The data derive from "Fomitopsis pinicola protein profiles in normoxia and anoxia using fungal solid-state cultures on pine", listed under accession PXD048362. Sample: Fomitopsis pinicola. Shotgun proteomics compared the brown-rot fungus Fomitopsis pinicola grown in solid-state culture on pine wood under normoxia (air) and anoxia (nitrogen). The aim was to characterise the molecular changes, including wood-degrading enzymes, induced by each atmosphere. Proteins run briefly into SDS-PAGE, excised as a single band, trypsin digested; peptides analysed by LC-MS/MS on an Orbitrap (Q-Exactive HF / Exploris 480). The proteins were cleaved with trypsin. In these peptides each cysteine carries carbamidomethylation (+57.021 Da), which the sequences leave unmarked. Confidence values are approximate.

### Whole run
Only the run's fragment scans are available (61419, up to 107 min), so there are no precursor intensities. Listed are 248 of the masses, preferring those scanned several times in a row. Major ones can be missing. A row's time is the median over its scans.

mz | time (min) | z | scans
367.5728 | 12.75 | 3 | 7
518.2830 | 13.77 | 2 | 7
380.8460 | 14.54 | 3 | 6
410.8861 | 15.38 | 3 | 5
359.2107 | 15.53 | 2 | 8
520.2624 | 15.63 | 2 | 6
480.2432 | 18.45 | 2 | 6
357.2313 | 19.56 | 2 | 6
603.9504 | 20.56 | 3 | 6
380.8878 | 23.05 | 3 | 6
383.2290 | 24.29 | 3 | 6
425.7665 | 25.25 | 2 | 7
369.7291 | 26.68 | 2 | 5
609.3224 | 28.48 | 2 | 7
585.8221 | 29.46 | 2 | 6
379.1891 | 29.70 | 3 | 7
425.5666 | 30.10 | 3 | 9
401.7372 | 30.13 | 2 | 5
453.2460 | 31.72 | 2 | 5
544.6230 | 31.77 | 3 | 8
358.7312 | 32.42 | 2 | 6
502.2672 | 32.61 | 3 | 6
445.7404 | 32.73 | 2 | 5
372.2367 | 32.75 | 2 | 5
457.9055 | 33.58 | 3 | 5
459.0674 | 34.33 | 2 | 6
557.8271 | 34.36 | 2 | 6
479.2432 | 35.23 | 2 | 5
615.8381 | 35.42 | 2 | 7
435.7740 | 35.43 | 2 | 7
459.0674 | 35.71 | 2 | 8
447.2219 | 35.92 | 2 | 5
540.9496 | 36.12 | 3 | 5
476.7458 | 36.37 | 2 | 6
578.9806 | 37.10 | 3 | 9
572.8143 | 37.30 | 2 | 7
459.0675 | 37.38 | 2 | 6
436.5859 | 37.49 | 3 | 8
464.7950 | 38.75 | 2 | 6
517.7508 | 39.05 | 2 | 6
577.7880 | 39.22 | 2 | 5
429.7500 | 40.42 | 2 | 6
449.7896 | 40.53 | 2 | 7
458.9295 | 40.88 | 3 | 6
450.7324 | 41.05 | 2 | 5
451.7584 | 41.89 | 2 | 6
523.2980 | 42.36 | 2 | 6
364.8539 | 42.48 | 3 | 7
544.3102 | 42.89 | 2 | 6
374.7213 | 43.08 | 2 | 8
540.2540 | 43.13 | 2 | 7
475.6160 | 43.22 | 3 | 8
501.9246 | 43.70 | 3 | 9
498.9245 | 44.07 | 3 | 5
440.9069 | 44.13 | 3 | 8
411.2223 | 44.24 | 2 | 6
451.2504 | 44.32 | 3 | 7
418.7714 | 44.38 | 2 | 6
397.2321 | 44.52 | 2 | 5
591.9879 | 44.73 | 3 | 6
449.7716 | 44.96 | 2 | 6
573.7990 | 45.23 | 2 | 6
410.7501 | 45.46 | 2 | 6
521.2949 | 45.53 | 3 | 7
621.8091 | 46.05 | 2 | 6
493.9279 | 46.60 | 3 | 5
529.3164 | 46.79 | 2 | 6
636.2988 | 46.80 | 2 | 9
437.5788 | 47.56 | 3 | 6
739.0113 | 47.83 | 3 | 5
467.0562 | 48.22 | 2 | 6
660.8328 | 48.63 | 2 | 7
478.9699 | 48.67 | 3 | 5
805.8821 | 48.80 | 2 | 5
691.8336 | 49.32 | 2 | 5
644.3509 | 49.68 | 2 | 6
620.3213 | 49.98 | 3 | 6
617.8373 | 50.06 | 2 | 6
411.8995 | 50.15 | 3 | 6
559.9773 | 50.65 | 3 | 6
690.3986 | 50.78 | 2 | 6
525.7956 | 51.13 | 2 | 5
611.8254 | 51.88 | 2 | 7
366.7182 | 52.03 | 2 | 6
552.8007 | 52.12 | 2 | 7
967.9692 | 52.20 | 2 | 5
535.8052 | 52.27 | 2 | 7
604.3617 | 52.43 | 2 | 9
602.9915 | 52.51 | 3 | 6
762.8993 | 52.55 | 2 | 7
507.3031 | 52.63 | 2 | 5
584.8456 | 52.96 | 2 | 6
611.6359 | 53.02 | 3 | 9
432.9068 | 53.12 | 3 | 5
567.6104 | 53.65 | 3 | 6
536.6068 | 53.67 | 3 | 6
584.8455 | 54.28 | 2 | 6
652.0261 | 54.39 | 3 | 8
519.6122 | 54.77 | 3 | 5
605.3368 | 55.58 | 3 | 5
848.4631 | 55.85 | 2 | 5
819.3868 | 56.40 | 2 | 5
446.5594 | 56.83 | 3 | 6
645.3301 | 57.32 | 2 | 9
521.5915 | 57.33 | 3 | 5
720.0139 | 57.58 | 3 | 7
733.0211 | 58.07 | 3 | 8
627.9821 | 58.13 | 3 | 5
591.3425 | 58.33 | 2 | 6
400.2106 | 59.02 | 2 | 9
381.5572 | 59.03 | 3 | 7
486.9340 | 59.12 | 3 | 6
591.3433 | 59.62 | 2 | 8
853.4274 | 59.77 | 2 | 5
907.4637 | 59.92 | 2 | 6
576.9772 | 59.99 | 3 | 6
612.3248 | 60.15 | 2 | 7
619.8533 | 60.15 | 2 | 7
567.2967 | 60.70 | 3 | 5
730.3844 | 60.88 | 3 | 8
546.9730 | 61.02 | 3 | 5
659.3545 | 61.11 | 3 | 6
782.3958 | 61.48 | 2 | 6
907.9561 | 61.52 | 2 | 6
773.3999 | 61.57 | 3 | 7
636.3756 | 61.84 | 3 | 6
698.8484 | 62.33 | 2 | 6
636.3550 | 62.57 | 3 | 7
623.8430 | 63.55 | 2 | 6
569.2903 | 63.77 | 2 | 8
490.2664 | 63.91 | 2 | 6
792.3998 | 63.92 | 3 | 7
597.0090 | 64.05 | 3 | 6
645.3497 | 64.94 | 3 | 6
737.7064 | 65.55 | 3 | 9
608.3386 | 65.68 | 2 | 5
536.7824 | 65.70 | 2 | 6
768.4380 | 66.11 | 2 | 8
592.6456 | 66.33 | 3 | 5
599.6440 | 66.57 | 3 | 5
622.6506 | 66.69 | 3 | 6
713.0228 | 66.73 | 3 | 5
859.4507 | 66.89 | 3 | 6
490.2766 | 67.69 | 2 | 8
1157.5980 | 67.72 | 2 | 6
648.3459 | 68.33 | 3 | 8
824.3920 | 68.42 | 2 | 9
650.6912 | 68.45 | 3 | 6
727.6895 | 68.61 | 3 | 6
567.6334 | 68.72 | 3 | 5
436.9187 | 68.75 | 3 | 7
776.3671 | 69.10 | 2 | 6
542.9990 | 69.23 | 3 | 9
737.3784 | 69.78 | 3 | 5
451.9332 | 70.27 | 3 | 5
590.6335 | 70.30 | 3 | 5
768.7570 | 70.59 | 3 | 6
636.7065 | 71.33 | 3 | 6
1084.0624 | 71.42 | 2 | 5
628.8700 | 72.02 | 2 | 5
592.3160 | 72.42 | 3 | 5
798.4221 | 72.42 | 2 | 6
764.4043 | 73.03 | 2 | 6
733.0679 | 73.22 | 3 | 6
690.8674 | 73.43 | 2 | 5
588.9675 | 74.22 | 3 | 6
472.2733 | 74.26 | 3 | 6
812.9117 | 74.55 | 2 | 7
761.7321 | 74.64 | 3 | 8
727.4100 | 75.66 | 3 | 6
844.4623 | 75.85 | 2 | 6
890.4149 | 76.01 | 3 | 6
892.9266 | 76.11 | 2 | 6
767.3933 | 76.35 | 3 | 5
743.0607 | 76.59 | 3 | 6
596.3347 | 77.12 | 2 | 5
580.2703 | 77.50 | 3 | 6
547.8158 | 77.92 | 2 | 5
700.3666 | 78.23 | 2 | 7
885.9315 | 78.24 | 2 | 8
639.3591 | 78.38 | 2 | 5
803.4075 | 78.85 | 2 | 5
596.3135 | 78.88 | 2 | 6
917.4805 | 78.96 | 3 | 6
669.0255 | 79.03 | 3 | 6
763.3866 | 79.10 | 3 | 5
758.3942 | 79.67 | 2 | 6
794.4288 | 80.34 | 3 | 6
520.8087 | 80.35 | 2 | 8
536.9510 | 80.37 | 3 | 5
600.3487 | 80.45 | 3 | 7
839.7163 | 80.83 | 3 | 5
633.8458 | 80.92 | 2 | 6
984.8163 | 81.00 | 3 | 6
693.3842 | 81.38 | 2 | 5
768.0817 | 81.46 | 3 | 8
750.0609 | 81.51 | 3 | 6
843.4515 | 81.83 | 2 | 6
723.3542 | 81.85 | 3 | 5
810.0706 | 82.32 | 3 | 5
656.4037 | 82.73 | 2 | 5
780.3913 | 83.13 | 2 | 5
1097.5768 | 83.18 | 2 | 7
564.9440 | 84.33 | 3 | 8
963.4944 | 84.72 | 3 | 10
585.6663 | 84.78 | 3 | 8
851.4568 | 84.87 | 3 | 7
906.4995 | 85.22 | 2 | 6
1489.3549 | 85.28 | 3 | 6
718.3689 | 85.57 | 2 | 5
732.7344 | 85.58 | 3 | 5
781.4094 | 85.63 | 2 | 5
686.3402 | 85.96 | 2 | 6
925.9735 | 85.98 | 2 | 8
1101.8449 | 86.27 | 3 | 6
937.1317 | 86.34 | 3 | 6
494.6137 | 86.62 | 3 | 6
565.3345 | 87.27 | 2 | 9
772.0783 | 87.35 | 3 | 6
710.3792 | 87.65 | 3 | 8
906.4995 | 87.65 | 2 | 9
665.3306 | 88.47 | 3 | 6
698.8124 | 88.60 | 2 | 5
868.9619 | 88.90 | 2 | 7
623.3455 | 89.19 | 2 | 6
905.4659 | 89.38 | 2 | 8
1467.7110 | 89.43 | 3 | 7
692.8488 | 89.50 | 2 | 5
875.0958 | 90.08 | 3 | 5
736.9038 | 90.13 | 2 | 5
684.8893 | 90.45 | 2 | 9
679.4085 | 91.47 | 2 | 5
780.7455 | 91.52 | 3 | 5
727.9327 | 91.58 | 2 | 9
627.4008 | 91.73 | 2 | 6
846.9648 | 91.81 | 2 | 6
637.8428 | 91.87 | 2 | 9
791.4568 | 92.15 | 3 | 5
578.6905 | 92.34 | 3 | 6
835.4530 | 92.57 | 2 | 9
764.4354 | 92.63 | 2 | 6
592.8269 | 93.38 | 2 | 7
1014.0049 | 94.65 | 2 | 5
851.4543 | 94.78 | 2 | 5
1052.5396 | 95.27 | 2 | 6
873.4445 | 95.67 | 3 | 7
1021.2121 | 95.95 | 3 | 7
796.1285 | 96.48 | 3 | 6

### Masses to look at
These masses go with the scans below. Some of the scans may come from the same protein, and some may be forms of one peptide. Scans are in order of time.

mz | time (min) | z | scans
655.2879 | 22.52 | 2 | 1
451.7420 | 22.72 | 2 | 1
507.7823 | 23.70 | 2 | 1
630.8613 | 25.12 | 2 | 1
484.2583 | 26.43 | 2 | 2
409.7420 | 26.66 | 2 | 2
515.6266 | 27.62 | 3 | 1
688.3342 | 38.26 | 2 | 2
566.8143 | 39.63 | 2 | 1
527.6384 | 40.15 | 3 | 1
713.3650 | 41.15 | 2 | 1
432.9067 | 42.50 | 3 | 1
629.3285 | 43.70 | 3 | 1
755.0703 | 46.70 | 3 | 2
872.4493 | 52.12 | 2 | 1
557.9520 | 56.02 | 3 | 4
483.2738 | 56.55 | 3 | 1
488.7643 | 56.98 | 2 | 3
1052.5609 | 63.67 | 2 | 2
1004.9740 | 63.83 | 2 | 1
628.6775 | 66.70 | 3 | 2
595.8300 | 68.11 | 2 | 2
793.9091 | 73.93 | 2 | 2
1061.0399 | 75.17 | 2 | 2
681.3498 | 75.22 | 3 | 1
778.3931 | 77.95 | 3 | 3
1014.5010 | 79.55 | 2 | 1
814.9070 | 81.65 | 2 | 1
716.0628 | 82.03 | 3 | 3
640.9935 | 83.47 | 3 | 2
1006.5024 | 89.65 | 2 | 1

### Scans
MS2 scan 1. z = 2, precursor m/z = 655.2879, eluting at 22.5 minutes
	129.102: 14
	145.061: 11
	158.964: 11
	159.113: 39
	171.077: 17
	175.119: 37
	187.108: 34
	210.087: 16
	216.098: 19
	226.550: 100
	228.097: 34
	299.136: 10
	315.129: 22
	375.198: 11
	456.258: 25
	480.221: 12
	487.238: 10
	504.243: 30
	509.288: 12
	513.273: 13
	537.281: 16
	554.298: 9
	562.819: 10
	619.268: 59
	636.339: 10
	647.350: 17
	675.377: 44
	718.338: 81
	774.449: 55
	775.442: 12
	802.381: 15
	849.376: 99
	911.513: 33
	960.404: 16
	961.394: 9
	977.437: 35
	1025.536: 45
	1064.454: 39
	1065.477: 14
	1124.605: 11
Marked peaks: 145.061 b2 | 175.119 y1 | 216.098 int. SQ | 228.097 b3-H2O | 315.129 b4-H2O | 375.198 y3 | 480.221 y8-H2O 2+ | 504.243 y4 | 619.268 y5 | 718.338 y6 | 849.376 y7 | 960.404 y8-NH3 | 977.437 y8
Top candidate: GSTSQMVDEAER, high

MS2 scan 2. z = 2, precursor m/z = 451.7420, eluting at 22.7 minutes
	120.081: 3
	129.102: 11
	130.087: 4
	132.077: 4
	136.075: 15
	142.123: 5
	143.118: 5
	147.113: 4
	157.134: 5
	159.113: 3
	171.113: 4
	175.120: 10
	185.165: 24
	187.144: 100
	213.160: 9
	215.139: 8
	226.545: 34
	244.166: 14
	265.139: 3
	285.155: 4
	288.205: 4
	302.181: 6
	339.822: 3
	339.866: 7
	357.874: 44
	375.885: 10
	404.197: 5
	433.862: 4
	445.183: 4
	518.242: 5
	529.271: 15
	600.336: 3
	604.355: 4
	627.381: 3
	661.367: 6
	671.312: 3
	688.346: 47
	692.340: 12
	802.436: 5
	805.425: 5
Marked peaks: 129.102 y1-H2O | 130.087 y1-NH3 | 143.118 int. IG-CO | 147.113 y1 | 171.113 int. IG | 187.144 a2 | 215.139 b2 | 244.166 y2 | 285.155 int. GIN | 404.197 y3 | 518.242 y4 | 671.312 y6-NH3 | 688.346 y6
Top candidate: TIGINCPK, high

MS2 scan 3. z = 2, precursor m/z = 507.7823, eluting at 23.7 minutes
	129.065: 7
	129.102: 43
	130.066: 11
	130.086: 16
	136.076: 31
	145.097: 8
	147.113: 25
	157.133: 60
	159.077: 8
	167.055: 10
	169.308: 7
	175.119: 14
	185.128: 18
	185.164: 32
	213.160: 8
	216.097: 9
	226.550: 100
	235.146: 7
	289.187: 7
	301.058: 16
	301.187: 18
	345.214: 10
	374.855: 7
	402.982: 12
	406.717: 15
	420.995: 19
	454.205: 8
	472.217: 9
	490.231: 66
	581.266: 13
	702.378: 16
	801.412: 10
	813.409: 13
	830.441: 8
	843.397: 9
Marked peaks: 129.102 y1-H2O | 130.086 y1-NH3 | 147.113 y1 | 157.133 a2 | 185.128 b2 | 289.187 y3 | 406.717 y8-H2O 2+ | 702.378 y7 | 813.409 y8-NH3 | 830.441 y8
Top candidate: AIQLDNAAAK, fairly high

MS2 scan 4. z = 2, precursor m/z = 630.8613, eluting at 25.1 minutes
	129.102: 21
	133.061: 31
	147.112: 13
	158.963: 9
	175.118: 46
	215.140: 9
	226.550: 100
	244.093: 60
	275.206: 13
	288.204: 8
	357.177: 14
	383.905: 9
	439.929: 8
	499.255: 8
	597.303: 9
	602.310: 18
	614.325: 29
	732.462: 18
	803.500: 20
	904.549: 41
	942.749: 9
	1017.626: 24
Marked peaks: 129.102 y1-H2O | 147.112 y1 | 244.093 b2 | 275.206 y2 | 357.177 b3 | 732.462 y7 | 803.500 y8 | 904.549 y9 | 1017.626 y10
Top candidate: DQLTASSVAIKK, high

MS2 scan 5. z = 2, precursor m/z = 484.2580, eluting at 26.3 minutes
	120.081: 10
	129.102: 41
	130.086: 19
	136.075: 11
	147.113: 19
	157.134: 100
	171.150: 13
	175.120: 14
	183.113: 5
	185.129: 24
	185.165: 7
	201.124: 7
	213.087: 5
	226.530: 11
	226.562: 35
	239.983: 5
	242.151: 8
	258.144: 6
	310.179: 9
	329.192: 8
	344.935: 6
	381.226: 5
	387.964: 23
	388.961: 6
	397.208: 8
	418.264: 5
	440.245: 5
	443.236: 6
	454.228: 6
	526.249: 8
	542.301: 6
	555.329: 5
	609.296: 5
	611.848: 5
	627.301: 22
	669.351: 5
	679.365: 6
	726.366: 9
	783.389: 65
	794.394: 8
Marked peaks: 129.102 y1-H2O | 130.086 y1-NH3 | 136.075 Imm-Y | 147.113 y1 | 157.134 a2 | 183.113 int. VT-H2O | 185.129 b2 | 201.124 int. VT | 242.151 b3 | 258.144 int. GVT | 310.179 y2 | 397.208 y3 | 526.249 y4 | 609.296 y5-H2O | 627.301 y5 | 726.366 y6 | 783.389 y7
Top candidate: ALGVTESYK, high
Probable second peptide in the scan: VVEM[Oxidation]ALDHVNPGR [z=3] - 175.120 y1 | 329.192 y3 | 443.236 y4 | 679.365 y6 | 794.394 y7

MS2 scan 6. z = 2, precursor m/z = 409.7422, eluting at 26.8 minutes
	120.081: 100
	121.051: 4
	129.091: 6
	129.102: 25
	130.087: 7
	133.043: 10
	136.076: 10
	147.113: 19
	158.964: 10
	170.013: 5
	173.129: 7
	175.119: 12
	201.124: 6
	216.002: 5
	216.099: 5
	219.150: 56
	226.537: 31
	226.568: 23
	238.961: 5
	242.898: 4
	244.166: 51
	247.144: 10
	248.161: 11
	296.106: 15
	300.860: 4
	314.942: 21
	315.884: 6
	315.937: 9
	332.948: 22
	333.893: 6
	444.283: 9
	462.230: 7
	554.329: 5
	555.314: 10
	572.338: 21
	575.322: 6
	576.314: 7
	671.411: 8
Marked peaks: 120.081 Imm-F | 129.102 y1-H2O | 130.087 y1-NH3 | 147.113 y1 | 173.129 int. SL-CO | 201.124 int. SL | 216.099 int. QS | 219.150 a2 | 244.166 y2 | 247.144 b2 | 444.283 y4 | 462.230 b4 | 554.329 y5-H2O | 555.314 y5-NH3 | 572.338 y5 | 575.322 b5 | 671.411 y6
Top candidate: FVQSLPK, high

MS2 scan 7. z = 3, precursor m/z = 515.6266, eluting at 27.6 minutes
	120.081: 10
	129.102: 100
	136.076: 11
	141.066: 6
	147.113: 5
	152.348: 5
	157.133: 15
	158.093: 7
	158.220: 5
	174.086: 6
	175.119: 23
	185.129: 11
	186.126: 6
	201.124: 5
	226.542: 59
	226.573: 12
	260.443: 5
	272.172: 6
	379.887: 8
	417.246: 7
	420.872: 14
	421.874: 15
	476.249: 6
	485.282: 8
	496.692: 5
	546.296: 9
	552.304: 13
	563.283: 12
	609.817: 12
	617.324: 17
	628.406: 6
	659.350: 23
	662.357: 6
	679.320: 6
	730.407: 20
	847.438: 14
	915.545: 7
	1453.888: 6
Marked peaks: 158.093 y1-NH3 | 175.119 y1 | 417.246 y3 | 546.296 y4 | 552.304 y10 2+ | 609.817 y11 2+ | 617.324 y5 | 659.350 y12 2+ | 730.407 y6
Top candidate: VKVDSTGKLAELER, high

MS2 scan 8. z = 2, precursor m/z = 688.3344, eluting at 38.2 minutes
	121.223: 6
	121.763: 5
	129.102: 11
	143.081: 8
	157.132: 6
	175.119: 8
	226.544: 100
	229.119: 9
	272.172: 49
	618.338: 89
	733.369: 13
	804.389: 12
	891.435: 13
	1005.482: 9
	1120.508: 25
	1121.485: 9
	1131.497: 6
Marked peaks: 143.081 b2 | 175.119 y1 | 229.119 int. ID | 618.338 y5 | 733.369 y6 | 804.389 y7 | 891.435 y8 | 1005.482 y9 | 1120.508 y10
Top candidate: AAIDNSADPAQFR, high

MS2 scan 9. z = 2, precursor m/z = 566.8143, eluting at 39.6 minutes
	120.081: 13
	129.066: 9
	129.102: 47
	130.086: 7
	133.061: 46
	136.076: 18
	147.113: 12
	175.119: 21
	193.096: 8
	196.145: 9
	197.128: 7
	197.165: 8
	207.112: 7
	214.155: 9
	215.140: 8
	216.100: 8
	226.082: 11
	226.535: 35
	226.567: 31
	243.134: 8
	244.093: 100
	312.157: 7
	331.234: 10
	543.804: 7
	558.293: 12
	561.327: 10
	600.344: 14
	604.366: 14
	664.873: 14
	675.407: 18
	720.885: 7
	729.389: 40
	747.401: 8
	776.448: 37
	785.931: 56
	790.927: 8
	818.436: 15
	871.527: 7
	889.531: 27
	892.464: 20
Relative to scan 4, this peptide measures about 128.09 Da lighter. The peaks in common include scan 4's b2 and y1. Moved by the same mass: scan 4's y7 to 604.366 (y6 here), y8 to 675.407 (y7 here), y9 to 776.448 (y8 here), y10 to 889.531 (y9 here).
Marked peaks: 129.102 y1-H2O | 130.086 y1-NH3 | 147.113 y1 | 216.100 a2 | 226.082 b2-H2O | 244.093 b2 | 331.234 y3 | 604.366 y6 | 675.407 y7 | 776.448 y8 | 871.527 y9-H2O | 889.531 y9
Top candidate: DQLTASSVAIK, high

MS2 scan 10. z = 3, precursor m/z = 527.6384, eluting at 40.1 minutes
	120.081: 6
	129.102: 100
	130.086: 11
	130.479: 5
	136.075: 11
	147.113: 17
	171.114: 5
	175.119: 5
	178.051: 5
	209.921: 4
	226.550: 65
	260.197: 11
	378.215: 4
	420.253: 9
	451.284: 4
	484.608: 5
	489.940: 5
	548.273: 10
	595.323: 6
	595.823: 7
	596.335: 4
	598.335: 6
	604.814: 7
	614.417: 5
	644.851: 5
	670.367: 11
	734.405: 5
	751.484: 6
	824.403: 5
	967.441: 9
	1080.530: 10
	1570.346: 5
Marked peaks: 129.102 y1-H2O | 130.086 y1-NH3 | 147.113 y1 | 260.197 y2 | 489.940 y13 3+ | 595.823 b11-H2O 2+ | 598.335 y10 2+ | 604.814 b11 2+ | 614.417 y5 | 670.367 y12 2+ | 734.405 y13 2+ | 751.484 y6
Top candidate: LKGSTDLDHIQIIK, high

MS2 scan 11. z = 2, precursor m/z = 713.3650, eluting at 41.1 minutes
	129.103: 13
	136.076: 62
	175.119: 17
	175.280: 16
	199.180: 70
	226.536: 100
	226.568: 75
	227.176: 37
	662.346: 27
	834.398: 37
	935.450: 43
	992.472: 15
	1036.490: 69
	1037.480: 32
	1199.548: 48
Marked peaks: 136.076 Imm-Y | 175.119 y1 | 199.180 a2 | 227.176 b2 | 662.346 y6 | 834.398 y8 | 935.450 y9 | 1036.490 y10 | 1199.548 y11
Top candidate: LLYTTGDTESAVR, high

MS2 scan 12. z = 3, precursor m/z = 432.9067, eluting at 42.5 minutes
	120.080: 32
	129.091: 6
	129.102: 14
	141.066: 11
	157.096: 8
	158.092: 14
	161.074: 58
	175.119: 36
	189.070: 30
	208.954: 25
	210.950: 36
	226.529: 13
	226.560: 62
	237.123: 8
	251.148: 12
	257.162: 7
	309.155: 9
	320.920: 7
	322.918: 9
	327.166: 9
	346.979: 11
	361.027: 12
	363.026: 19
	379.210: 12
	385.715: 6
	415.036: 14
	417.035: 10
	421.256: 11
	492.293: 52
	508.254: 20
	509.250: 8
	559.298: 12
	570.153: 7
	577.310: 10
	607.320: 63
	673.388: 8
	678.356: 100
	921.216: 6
Marked peaks: 120.080 Imm-F | 158.092 y1-NH3 | 175.119 y1 | 251.148 b2 | 309.155 int. PQT-H2O | 327.166 int. PQT | 379.210 y3 | 508.254 y4 | 559.298 b5-H2O | 577.310 b5 | 607.320 y5
Top candidate: IHPQTIVEGFR, high

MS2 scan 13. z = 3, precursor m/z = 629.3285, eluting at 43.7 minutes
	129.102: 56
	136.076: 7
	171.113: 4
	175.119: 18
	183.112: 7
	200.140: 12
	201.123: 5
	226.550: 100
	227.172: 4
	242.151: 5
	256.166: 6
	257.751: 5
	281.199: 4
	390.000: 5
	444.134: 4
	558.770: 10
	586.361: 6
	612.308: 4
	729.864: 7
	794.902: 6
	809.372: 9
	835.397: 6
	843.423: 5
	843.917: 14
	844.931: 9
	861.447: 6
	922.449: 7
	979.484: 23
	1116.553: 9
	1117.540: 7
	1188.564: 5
Marked peaks: 175.119 y1 | 183.112 b2-NH3 | 200.140 b2 | 256.166 int. IAA | 281.199 b3-H2O | 558.770 y9 2+ | 729.864 y13 2+ | 809.372 y6 | 835.397 y15-NH3 2+ | 843.917 y15 2+ | 922.449 y7 | 979.484 y8 | 1116.553 y9
Top candidate: AKVESIAAHGINCFVNR, fairly high

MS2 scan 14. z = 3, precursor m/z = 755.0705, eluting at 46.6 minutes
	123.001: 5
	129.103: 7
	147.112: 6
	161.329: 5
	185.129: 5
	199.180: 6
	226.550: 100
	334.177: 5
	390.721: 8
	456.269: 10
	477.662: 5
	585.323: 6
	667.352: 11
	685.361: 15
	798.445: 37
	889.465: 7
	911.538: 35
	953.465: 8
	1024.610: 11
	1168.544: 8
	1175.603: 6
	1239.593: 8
Marked peaks: 129.103 y1-H2O | 147.112 y1 | 185.129 int. IA | 334.177 b6-H2O 2+ | 390.721 b7-H2O 2+ | 456.269 b8 2+ | 667.352 b6-H2O | 685.361 b6 | 798.445 b7 | 889.465 y8-CH4SO | 911.538 b8 | 953.465 y8 | 1024.610 b9 | 1168.544 y10 | 1239.593 y11
Top candidate: RLENATILIANTSM[Oxidation]DTDKIK, fairly high

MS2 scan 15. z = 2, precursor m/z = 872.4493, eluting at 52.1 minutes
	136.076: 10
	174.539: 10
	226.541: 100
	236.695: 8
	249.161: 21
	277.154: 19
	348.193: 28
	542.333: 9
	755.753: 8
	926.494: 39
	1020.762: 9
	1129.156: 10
Marked peaks: 136.076 Imm-Y | 249.161 a2 | 277.154 b2 | 348.193 b3 | 542.333 y5 | 926.494 y9
Top candidate: YIALQNDPTGEGPLQK, fairly high

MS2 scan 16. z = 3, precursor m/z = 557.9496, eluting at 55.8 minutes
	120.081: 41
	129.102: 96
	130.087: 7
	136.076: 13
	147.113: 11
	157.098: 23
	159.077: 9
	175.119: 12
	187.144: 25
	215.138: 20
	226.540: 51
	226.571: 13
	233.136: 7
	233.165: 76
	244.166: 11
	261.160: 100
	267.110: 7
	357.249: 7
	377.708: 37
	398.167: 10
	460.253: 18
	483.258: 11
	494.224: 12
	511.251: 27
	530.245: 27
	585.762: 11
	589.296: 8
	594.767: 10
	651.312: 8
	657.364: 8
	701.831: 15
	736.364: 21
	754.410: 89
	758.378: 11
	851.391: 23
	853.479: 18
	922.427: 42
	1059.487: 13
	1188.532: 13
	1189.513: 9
Marked peaks: 120.081 Imm-F | 129.102 a2 | 157.098 b2 | 175.119 y1 | 187.144 int. LT-CO | 215.138 int. LT | 267.110 int. EH | 460.253 y4 | 530.245 y9 2+ | 585.762 y10-H2O 2+ | 589.296 y5 | 594.767 y10 2+ | 651.312 y11 2+ | 701.831 y12 2+ | 736.364 y6 | 758.378 y13 2+ | 851.391 y7 | 922.427 y8 | 1059.487 y9 | 1188.532 y10
Top candidate: GVLTIEHADFEGVER, high

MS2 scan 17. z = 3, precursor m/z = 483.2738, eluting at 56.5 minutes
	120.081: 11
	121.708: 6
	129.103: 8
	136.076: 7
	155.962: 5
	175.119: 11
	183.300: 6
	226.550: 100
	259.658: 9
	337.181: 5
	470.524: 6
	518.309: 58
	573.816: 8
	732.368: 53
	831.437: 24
Marked peaks: 120.081 Imm-F | 136.076 Imm-Y | 175.119 y1 | 259.658 y4 2+ | 518.309 y4 | 732.368 b6 | 831.437 b7
Top candidate: VTRPYDVVPVFR, fairly high

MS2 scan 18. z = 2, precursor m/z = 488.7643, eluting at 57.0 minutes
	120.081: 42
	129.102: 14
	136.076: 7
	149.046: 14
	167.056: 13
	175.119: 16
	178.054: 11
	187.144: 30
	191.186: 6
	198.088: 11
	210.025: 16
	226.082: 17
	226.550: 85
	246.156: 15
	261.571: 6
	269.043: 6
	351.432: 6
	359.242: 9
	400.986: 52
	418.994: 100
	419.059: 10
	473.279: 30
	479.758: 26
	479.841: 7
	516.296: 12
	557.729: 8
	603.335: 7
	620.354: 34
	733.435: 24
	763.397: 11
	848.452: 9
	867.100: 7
Marked peaks: 120.081 Imm-F | 175.119 y1 | 226.082 b2-H2O | 246.156 y2 | 359.242 y3 | 473.279 y4 | 479.758 precursor-H2O 2+ | 603.335 y5-NH3 | 620.354 y5 | 733.435 y6 | 848.452 y7
Top candidate: QDLFNIAR, high

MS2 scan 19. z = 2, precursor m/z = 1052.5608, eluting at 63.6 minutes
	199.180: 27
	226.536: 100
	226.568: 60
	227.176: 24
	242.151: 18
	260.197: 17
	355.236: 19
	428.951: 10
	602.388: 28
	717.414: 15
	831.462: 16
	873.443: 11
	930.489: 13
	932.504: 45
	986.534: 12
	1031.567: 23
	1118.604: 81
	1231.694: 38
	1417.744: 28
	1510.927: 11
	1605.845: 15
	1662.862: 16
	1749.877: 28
Marked peaks: 199.180 a2 | 227.176 b2 | 242.151 int. LQ | 260.197 y2 | 355.236 b3 | 602.388 y6 | 717.414 y7 | 831.462 y8 | 873.443 b9 | 930.489 y19-H2O 2+ | 932.504 y9 | 986.534 b10 | 1031.567 y10 | 1118.604 y11 | 1231.694 y12 | 1417.744 y14 | 1605.845 y16 | 1662.862 y17 | 1749.877 y18
Top candidate: ILQSGSTGEISVTNDGATILK, high

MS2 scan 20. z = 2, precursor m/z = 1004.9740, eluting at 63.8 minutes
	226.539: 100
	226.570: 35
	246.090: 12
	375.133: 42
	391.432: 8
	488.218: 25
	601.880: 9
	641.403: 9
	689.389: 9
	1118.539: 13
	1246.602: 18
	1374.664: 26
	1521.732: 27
Marked peaks: 246.090 int. MN | 375.133 b3 | 488.218 b4 | 1118.539 y10 | 1246.602 y11 | 1374.664 y13 | 1521.732 y14
Top candidate: [Acetyl]-SMNIFGAQATEEKAENAR, fairly high

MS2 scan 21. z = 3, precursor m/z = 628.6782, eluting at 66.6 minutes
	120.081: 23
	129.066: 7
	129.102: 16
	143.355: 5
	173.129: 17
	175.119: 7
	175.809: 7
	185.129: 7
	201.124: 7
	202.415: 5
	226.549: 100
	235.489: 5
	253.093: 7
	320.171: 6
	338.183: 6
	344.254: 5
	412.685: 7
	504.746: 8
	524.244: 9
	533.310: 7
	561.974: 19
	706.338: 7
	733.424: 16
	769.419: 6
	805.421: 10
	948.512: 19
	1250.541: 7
Marked peaks: 173.129 a2 | 175.119 y1 | 201.124 b2 | 320.171 b3-H2O | 338.183 b3 | 524.244 b5 | 533.310 y4 | 561.974 y15 3+ | 733.424 y6 | 805.421 b8-H2O | 948.512 y8
Top candidate: SLHDALSVLSQTVKETR, fairly high

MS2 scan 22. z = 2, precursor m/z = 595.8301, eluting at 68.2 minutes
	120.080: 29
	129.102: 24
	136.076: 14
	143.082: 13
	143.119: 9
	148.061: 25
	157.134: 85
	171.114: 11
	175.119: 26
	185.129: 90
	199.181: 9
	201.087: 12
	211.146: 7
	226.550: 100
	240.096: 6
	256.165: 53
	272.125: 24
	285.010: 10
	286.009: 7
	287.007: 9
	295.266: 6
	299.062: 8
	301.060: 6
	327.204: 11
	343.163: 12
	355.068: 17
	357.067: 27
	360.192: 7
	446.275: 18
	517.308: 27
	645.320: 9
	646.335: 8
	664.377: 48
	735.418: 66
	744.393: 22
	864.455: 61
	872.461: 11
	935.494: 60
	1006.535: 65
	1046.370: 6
Marked peaks: 120.080 Imm-F | 143.082 int. AA | 157.134 a2 | 175.119 y1 | 185.129 b2 | 201.087 int. AE | 256.165 b3 | 272.125 int. AAE | 327.204 b4 | 343.163 int. AAEA | 446.275 y4 | 517.308 y5 | 664.377 y6 | 735.418 y7 | 864.455 y8 | 935.494 y9 | 1006.535 y10
Top candidate: ALAAEAFASALR, high

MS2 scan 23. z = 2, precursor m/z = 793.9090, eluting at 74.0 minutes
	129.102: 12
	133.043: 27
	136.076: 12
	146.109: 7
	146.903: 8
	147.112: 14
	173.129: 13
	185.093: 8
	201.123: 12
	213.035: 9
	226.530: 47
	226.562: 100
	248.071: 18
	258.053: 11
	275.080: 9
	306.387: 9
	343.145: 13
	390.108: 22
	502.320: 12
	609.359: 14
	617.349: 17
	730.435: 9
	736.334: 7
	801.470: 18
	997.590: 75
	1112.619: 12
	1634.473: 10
Marked peaks: 129.102 y1-H2O | 133.043 Imm-C(cam) | 147.112 y1 | 173.129 a2 | 201.123 b2 | 343.145 b3-H2O | 390.108 int. CND | 502.320 y4 | 609.359 int. PVAIDL | 617.349 y5 | 730.435 y6 | 801.470 y7 | 997.590 y9 | 1112.619 y10
Top candidate: LSCNDPVAIDLLEK, high

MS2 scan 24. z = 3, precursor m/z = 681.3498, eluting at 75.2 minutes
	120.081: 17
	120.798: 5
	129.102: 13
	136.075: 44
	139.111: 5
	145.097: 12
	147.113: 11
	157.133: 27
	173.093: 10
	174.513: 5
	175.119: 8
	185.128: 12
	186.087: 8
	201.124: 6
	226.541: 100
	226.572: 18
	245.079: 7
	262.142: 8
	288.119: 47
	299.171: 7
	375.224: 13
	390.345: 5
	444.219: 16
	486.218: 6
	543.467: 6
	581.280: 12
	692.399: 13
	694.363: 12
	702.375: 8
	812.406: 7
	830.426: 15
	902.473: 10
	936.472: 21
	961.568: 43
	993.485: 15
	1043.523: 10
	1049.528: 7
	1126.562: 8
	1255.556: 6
Marked peaks: 120.081 Imm-F | 129.102 a2 | 136.075 Imm-Y | 147.113 y1 | 262.142 y2 | 375.224 y3 | 692.399 y6 | 830.426 b8 | 936.472 y8 | 993.485 b9
Top candidate: VGEKLTDSYLDEGFILDK, fairly high
Probable second peptide in the scan: ALNADQLEM[Oxidation]WYLHGPDR [z=3] - 175.119 y1 | 185.128 b2 | 299.171 b3 | 444.219 y4 | 581.280 y5 | 694.363 y6

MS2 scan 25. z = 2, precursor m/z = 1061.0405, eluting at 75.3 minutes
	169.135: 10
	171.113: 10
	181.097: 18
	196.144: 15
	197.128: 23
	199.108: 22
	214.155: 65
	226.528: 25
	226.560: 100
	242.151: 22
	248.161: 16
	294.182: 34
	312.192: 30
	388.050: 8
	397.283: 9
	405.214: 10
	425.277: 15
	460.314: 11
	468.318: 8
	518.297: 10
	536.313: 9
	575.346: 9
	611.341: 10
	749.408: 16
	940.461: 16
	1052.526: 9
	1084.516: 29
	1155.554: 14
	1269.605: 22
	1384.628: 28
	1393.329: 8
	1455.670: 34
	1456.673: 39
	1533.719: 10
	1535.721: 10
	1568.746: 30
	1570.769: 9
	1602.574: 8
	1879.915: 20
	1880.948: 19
Marked peaks: 171.113 int. PT-CO | 181.097 int. PT-H2O | 199.108 int. PT | 214.155 a2 | 242.151 b2 | 248.161 y2 | 294.182 int. IPT-H2O | 312.192 int. IPT | 425.277 int. IPTI | 460.314 y4 | 536.313 b5-NH3 | 575.346 y5 | 611.341 int. PTILAD | 749.408 y7 | 940.461 y18 2+ | 1052.526 precursor-NH3 2+ | 1084.516 y10 | 1155.554 y11 | 1269.605 y12 | 1384.628 y13 | 1455.670 y14 | 1456.673 y14 isotope | 1568.746 y15 | 1879.915 y18
Top candidate: QIPTILADNAGYDSSDLVTK, high

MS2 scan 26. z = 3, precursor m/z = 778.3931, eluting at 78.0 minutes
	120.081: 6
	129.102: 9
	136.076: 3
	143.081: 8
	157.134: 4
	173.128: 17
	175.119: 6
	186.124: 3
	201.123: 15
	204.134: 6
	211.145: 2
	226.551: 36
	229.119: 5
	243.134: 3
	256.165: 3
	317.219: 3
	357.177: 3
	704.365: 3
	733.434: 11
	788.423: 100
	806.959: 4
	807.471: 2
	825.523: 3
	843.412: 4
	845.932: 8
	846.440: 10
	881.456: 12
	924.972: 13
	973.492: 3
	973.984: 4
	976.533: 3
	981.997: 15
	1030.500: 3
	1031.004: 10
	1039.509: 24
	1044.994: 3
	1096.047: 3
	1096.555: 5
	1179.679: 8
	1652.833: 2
Marked peaks: 120.081 Imm-F | 143.081 b2 | 175.119 y1 | 201.123 int. ID-CO | 229.119 int. ID | 256.165 b3 | 357.177 int. QDL | 733.434 y6 | 788.423 y13 2+ | 845.932 y14 2+ | 846.440 y14 2+ isotope | 881.456 y15 2+ | 924.972 y16 2+ | 981.997 y17 2+ | 1030.500 y18-H2O 2+ | 1039.509 y18 2+ | 1096.047 y19 2+ | 1096.555 y19 2+ isotope
Top candidate: AAIDNSADPAQFRQDLFNIAR, high

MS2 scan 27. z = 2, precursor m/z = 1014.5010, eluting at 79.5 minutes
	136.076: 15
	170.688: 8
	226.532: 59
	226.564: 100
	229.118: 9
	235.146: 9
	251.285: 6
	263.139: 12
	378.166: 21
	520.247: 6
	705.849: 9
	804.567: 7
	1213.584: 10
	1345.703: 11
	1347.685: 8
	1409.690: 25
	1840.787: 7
Marked peaks: 136.076 Imm-Y | 235.146 a2 | 263.139 b2 | 378.166 b3 | 1213.584 y12 | 1409.690 y14
Top candidate: YVDLQPVGM[Oxidation]GAFGLVCSAK, low

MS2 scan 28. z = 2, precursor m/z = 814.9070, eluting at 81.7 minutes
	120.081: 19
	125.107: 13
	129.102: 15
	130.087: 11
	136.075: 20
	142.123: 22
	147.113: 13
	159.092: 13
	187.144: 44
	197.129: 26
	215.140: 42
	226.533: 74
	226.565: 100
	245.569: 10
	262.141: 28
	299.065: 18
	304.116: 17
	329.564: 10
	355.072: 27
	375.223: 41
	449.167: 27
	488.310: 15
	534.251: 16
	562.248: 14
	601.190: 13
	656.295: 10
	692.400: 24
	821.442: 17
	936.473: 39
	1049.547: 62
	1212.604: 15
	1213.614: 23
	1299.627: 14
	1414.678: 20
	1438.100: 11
Compared with scan 24, this peptide measures about 413.23 Da lighter. The peaks in common include scan 24's y1, y2, y3, y6 and y8.
Marked peaks: 120.081 Imm-F | 129.102 y1-H2O | 130.087 y1-NH3 | 136.075 Imm-Y | 147.113 y1 | 187.144 a2 | 197.129 b2-H2O | 215.140 b2 | 262.141 y2 | 304.116 int. TDS | 375.223 y3 | 449.167 int. DEGF | 488.310 y4 | 562.248 b5-H2O | 692.400 y6 | 821.442 y7 | 936.473 y8 | 1049.547 y9 | 1212.604 y10 | 1414.678 y12
Top candidate: LTDSYLDEGFILDK, high

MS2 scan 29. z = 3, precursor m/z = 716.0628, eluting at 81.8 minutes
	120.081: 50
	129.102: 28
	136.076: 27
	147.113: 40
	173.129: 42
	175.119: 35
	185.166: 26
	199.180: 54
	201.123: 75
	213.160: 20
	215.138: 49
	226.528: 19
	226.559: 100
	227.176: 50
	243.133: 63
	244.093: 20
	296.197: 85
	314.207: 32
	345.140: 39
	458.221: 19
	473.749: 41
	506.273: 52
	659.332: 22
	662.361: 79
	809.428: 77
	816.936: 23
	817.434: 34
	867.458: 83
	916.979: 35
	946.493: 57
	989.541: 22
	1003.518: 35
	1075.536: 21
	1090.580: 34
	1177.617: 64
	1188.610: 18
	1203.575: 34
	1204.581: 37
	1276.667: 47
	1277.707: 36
Marked peaks: 120.081 Imm-F | 129.102 y1-H2O | 147.113 y1 | 173.129 a2 | 201.123 b2 | 244.093 int. GGE | 296.197 b3-H2O | 314.207 b3 | 345.140 int. TGGE | 816.936 y15 2+ | 817.434 y15 2+ isotope | 867.458 y16 2+ | 916.979 y17 2+ | 989.541 y8 | 1090.580 y9 | 1177.617 y10 | 1276.667 y11
Top candidate: LSLVTGGEIVSTFDRPDLVK, fairly high

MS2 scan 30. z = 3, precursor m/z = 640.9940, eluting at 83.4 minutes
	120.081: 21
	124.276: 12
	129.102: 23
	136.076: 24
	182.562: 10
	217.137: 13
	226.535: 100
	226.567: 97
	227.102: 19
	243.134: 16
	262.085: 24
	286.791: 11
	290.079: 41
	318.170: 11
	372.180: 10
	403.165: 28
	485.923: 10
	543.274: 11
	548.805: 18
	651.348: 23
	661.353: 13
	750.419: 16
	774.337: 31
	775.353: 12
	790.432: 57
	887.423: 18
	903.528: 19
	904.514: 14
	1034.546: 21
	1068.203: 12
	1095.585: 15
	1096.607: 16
Marked peaks: 129.102 y1-H2O | 262.085 a2 | 290.079 b2 | 372.180 int. IEE | 403.165 b3 | 774.337 b6 | 790.432 y7 | 887.423 b7 | 903.528 y8 | 1034.546 y9
Top candidate: CELIEEIMIGEDKLTK, fairly high

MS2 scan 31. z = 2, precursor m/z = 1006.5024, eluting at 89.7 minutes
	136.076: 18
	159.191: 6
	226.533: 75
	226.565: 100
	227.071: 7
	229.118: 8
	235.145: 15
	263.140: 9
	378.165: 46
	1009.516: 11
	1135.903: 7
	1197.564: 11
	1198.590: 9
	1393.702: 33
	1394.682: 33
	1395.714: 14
Marked peaks: 136.076 Imm-Y | 235.145 a2 | 263.140 b2 | 378.165 b3 | 1009.516 y10 | 1393.702 y14
Top candidate: YVDLQPVGMGAFGLVCSAK, fairly high

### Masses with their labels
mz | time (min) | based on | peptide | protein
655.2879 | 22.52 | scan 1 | GSTSQMVDEAER | CCT-beta (S8EZH2)
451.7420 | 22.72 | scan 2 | TIGINCPK | CCT-beta (S8EZH2)
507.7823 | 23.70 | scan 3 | AIQLDNAAAK | CCT-beta (S8EZH2)
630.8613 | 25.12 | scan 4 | DQLTASSVAIKK | Mitogen-activated protein kinase (S8FCM8)
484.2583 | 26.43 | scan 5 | ALGVTESYK | CCT-beta (S8EZH2)
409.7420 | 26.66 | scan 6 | FVQSLPK | Mitogen-activated protein kinase (S8FCM8)
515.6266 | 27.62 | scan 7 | VKVDSTGKLAELER | CCT-beta (S8EZH2)
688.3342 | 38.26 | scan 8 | AAIDNSADPAQFR | CCT-beta (S8EZH2)
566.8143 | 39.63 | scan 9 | DQLTASSVAIK | Mitogen-activated protein kinase (S8FCM8)
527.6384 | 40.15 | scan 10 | LKGSTDLDHIQIIK | CCT-beta (S8EZH2)
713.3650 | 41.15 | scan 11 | LLYTTGDTESAVR | TPPC8 C-terminal Ig-like domain-containing protein (S8FRP2)
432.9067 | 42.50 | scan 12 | IHPQTIVEGFR | CCT-beta (S8EZH2)
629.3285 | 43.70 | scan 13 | AKVESIAAHGINCFVNR | CCT-beta (S8EZH2)
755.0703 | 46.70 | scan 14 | RLENATILIANTSM[Oxidation]DTDKIK | CCT-beta (S8EZH2)
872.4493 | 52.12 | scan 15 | YIALQNDPTGEGPLQK | Chitin synthase (A0A165QJ10)
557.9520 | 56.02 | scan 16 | GVLTIEHADFEGVER | CCT-beta (S8EZH2)
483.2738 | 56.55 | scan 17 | VTRPYDVVPVFR | TPPC8 C-terminal Ig-like domain-containing protein (S8FRP2)
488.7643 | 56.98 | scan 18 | QDLFNIAR | CCT-beta (S8EZH2)
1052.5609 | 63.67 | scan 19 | ILQSGSTGEISVTNDGATILK | CCT-beta (S8EZH2)
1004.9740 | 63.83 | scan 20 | [Acetyl]-SMNIFGAQATEEKAENAR | CCT-beta (S8EZH2)
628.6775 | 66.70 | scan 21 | SLHDALSVLSQTVKETR | CCT-beta (S8EZH2)
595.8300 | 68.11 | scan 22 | ALAAEAFASALR | CCT-beta (S8EZH2)
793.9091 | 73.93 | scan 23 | LSCNDPVAIDLLEK | Mitogen-activated protein kinase (S8FCM8)
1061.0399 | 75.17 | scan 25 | QIPTILADNAGYDSSDLVTK | CCT-beta (S8EZH2)
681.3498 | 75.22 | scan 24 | VGEKLTDSYLDEGFILDK | CCT-beta (S8EZH2)
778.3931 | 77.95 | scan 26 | AAIDNSADPAQFRQDLFNIAR | CCT-beta (S8EZH2)
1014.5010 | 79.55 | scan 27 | YVDLQPVGM[Oxidation]GAFGLVCSAK (uncertain) | Mitogen-activated protein kinase (S8FCM8), if the peptide is right
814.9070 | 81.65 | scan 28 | LTDSYLDEGFILDK | CCT-beta (S8EZH2)
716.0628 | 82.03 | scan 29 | LSLVTGGEIVSTFDRPDLVK | CCT-beta (S8EZH2)
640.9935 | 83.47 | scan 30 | CELIEEIMIGEDKLTK | CCT-beta (S8EZH2)
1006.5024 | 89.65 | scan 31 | YVDLQPVGMGAFGLVCSAK | Mitogen-activated protein kinase (S8FCM8)

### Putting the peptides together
- Scans 1, 2, 3, 5, 7, 8, 10, 12, 13, 14, 16, 18, 19, 20, 21, 22, 24, 25, 26, 28, 29 and 30: 22 peptides of CCT-beta (FOMPIDRAFT_1169112, S8EZH2, Fomitopsis schrenkii). These scans cover residues 2-19, 45-75, 114-124, 137-157, 183-196, 198-243, 249-262, 270-286, 301-335, 339-354, 370-398, 426-457 and 483-491 of its 524 residues.
- Scans 4, 6, 9, 23 and 31: 5 peptides of Mitogen-activated protein kinase (FOMPIDRAFT_1147439, S8FCM8, Fomitopsis schrenkii). These scans cover residues 19-49, 248-254 and 264-277 of its 374 residues. Scan 27 may belong here too.
- Scans 11 and 17: 2 peptides of TPPC8 C-terminal Ig-like domain-containing protein (FOMPIDRAFT_139737, S8FRP2, Fomitopsis schrenkii). These scans cover residues 565-577 and 955-966 of its 1340 residues.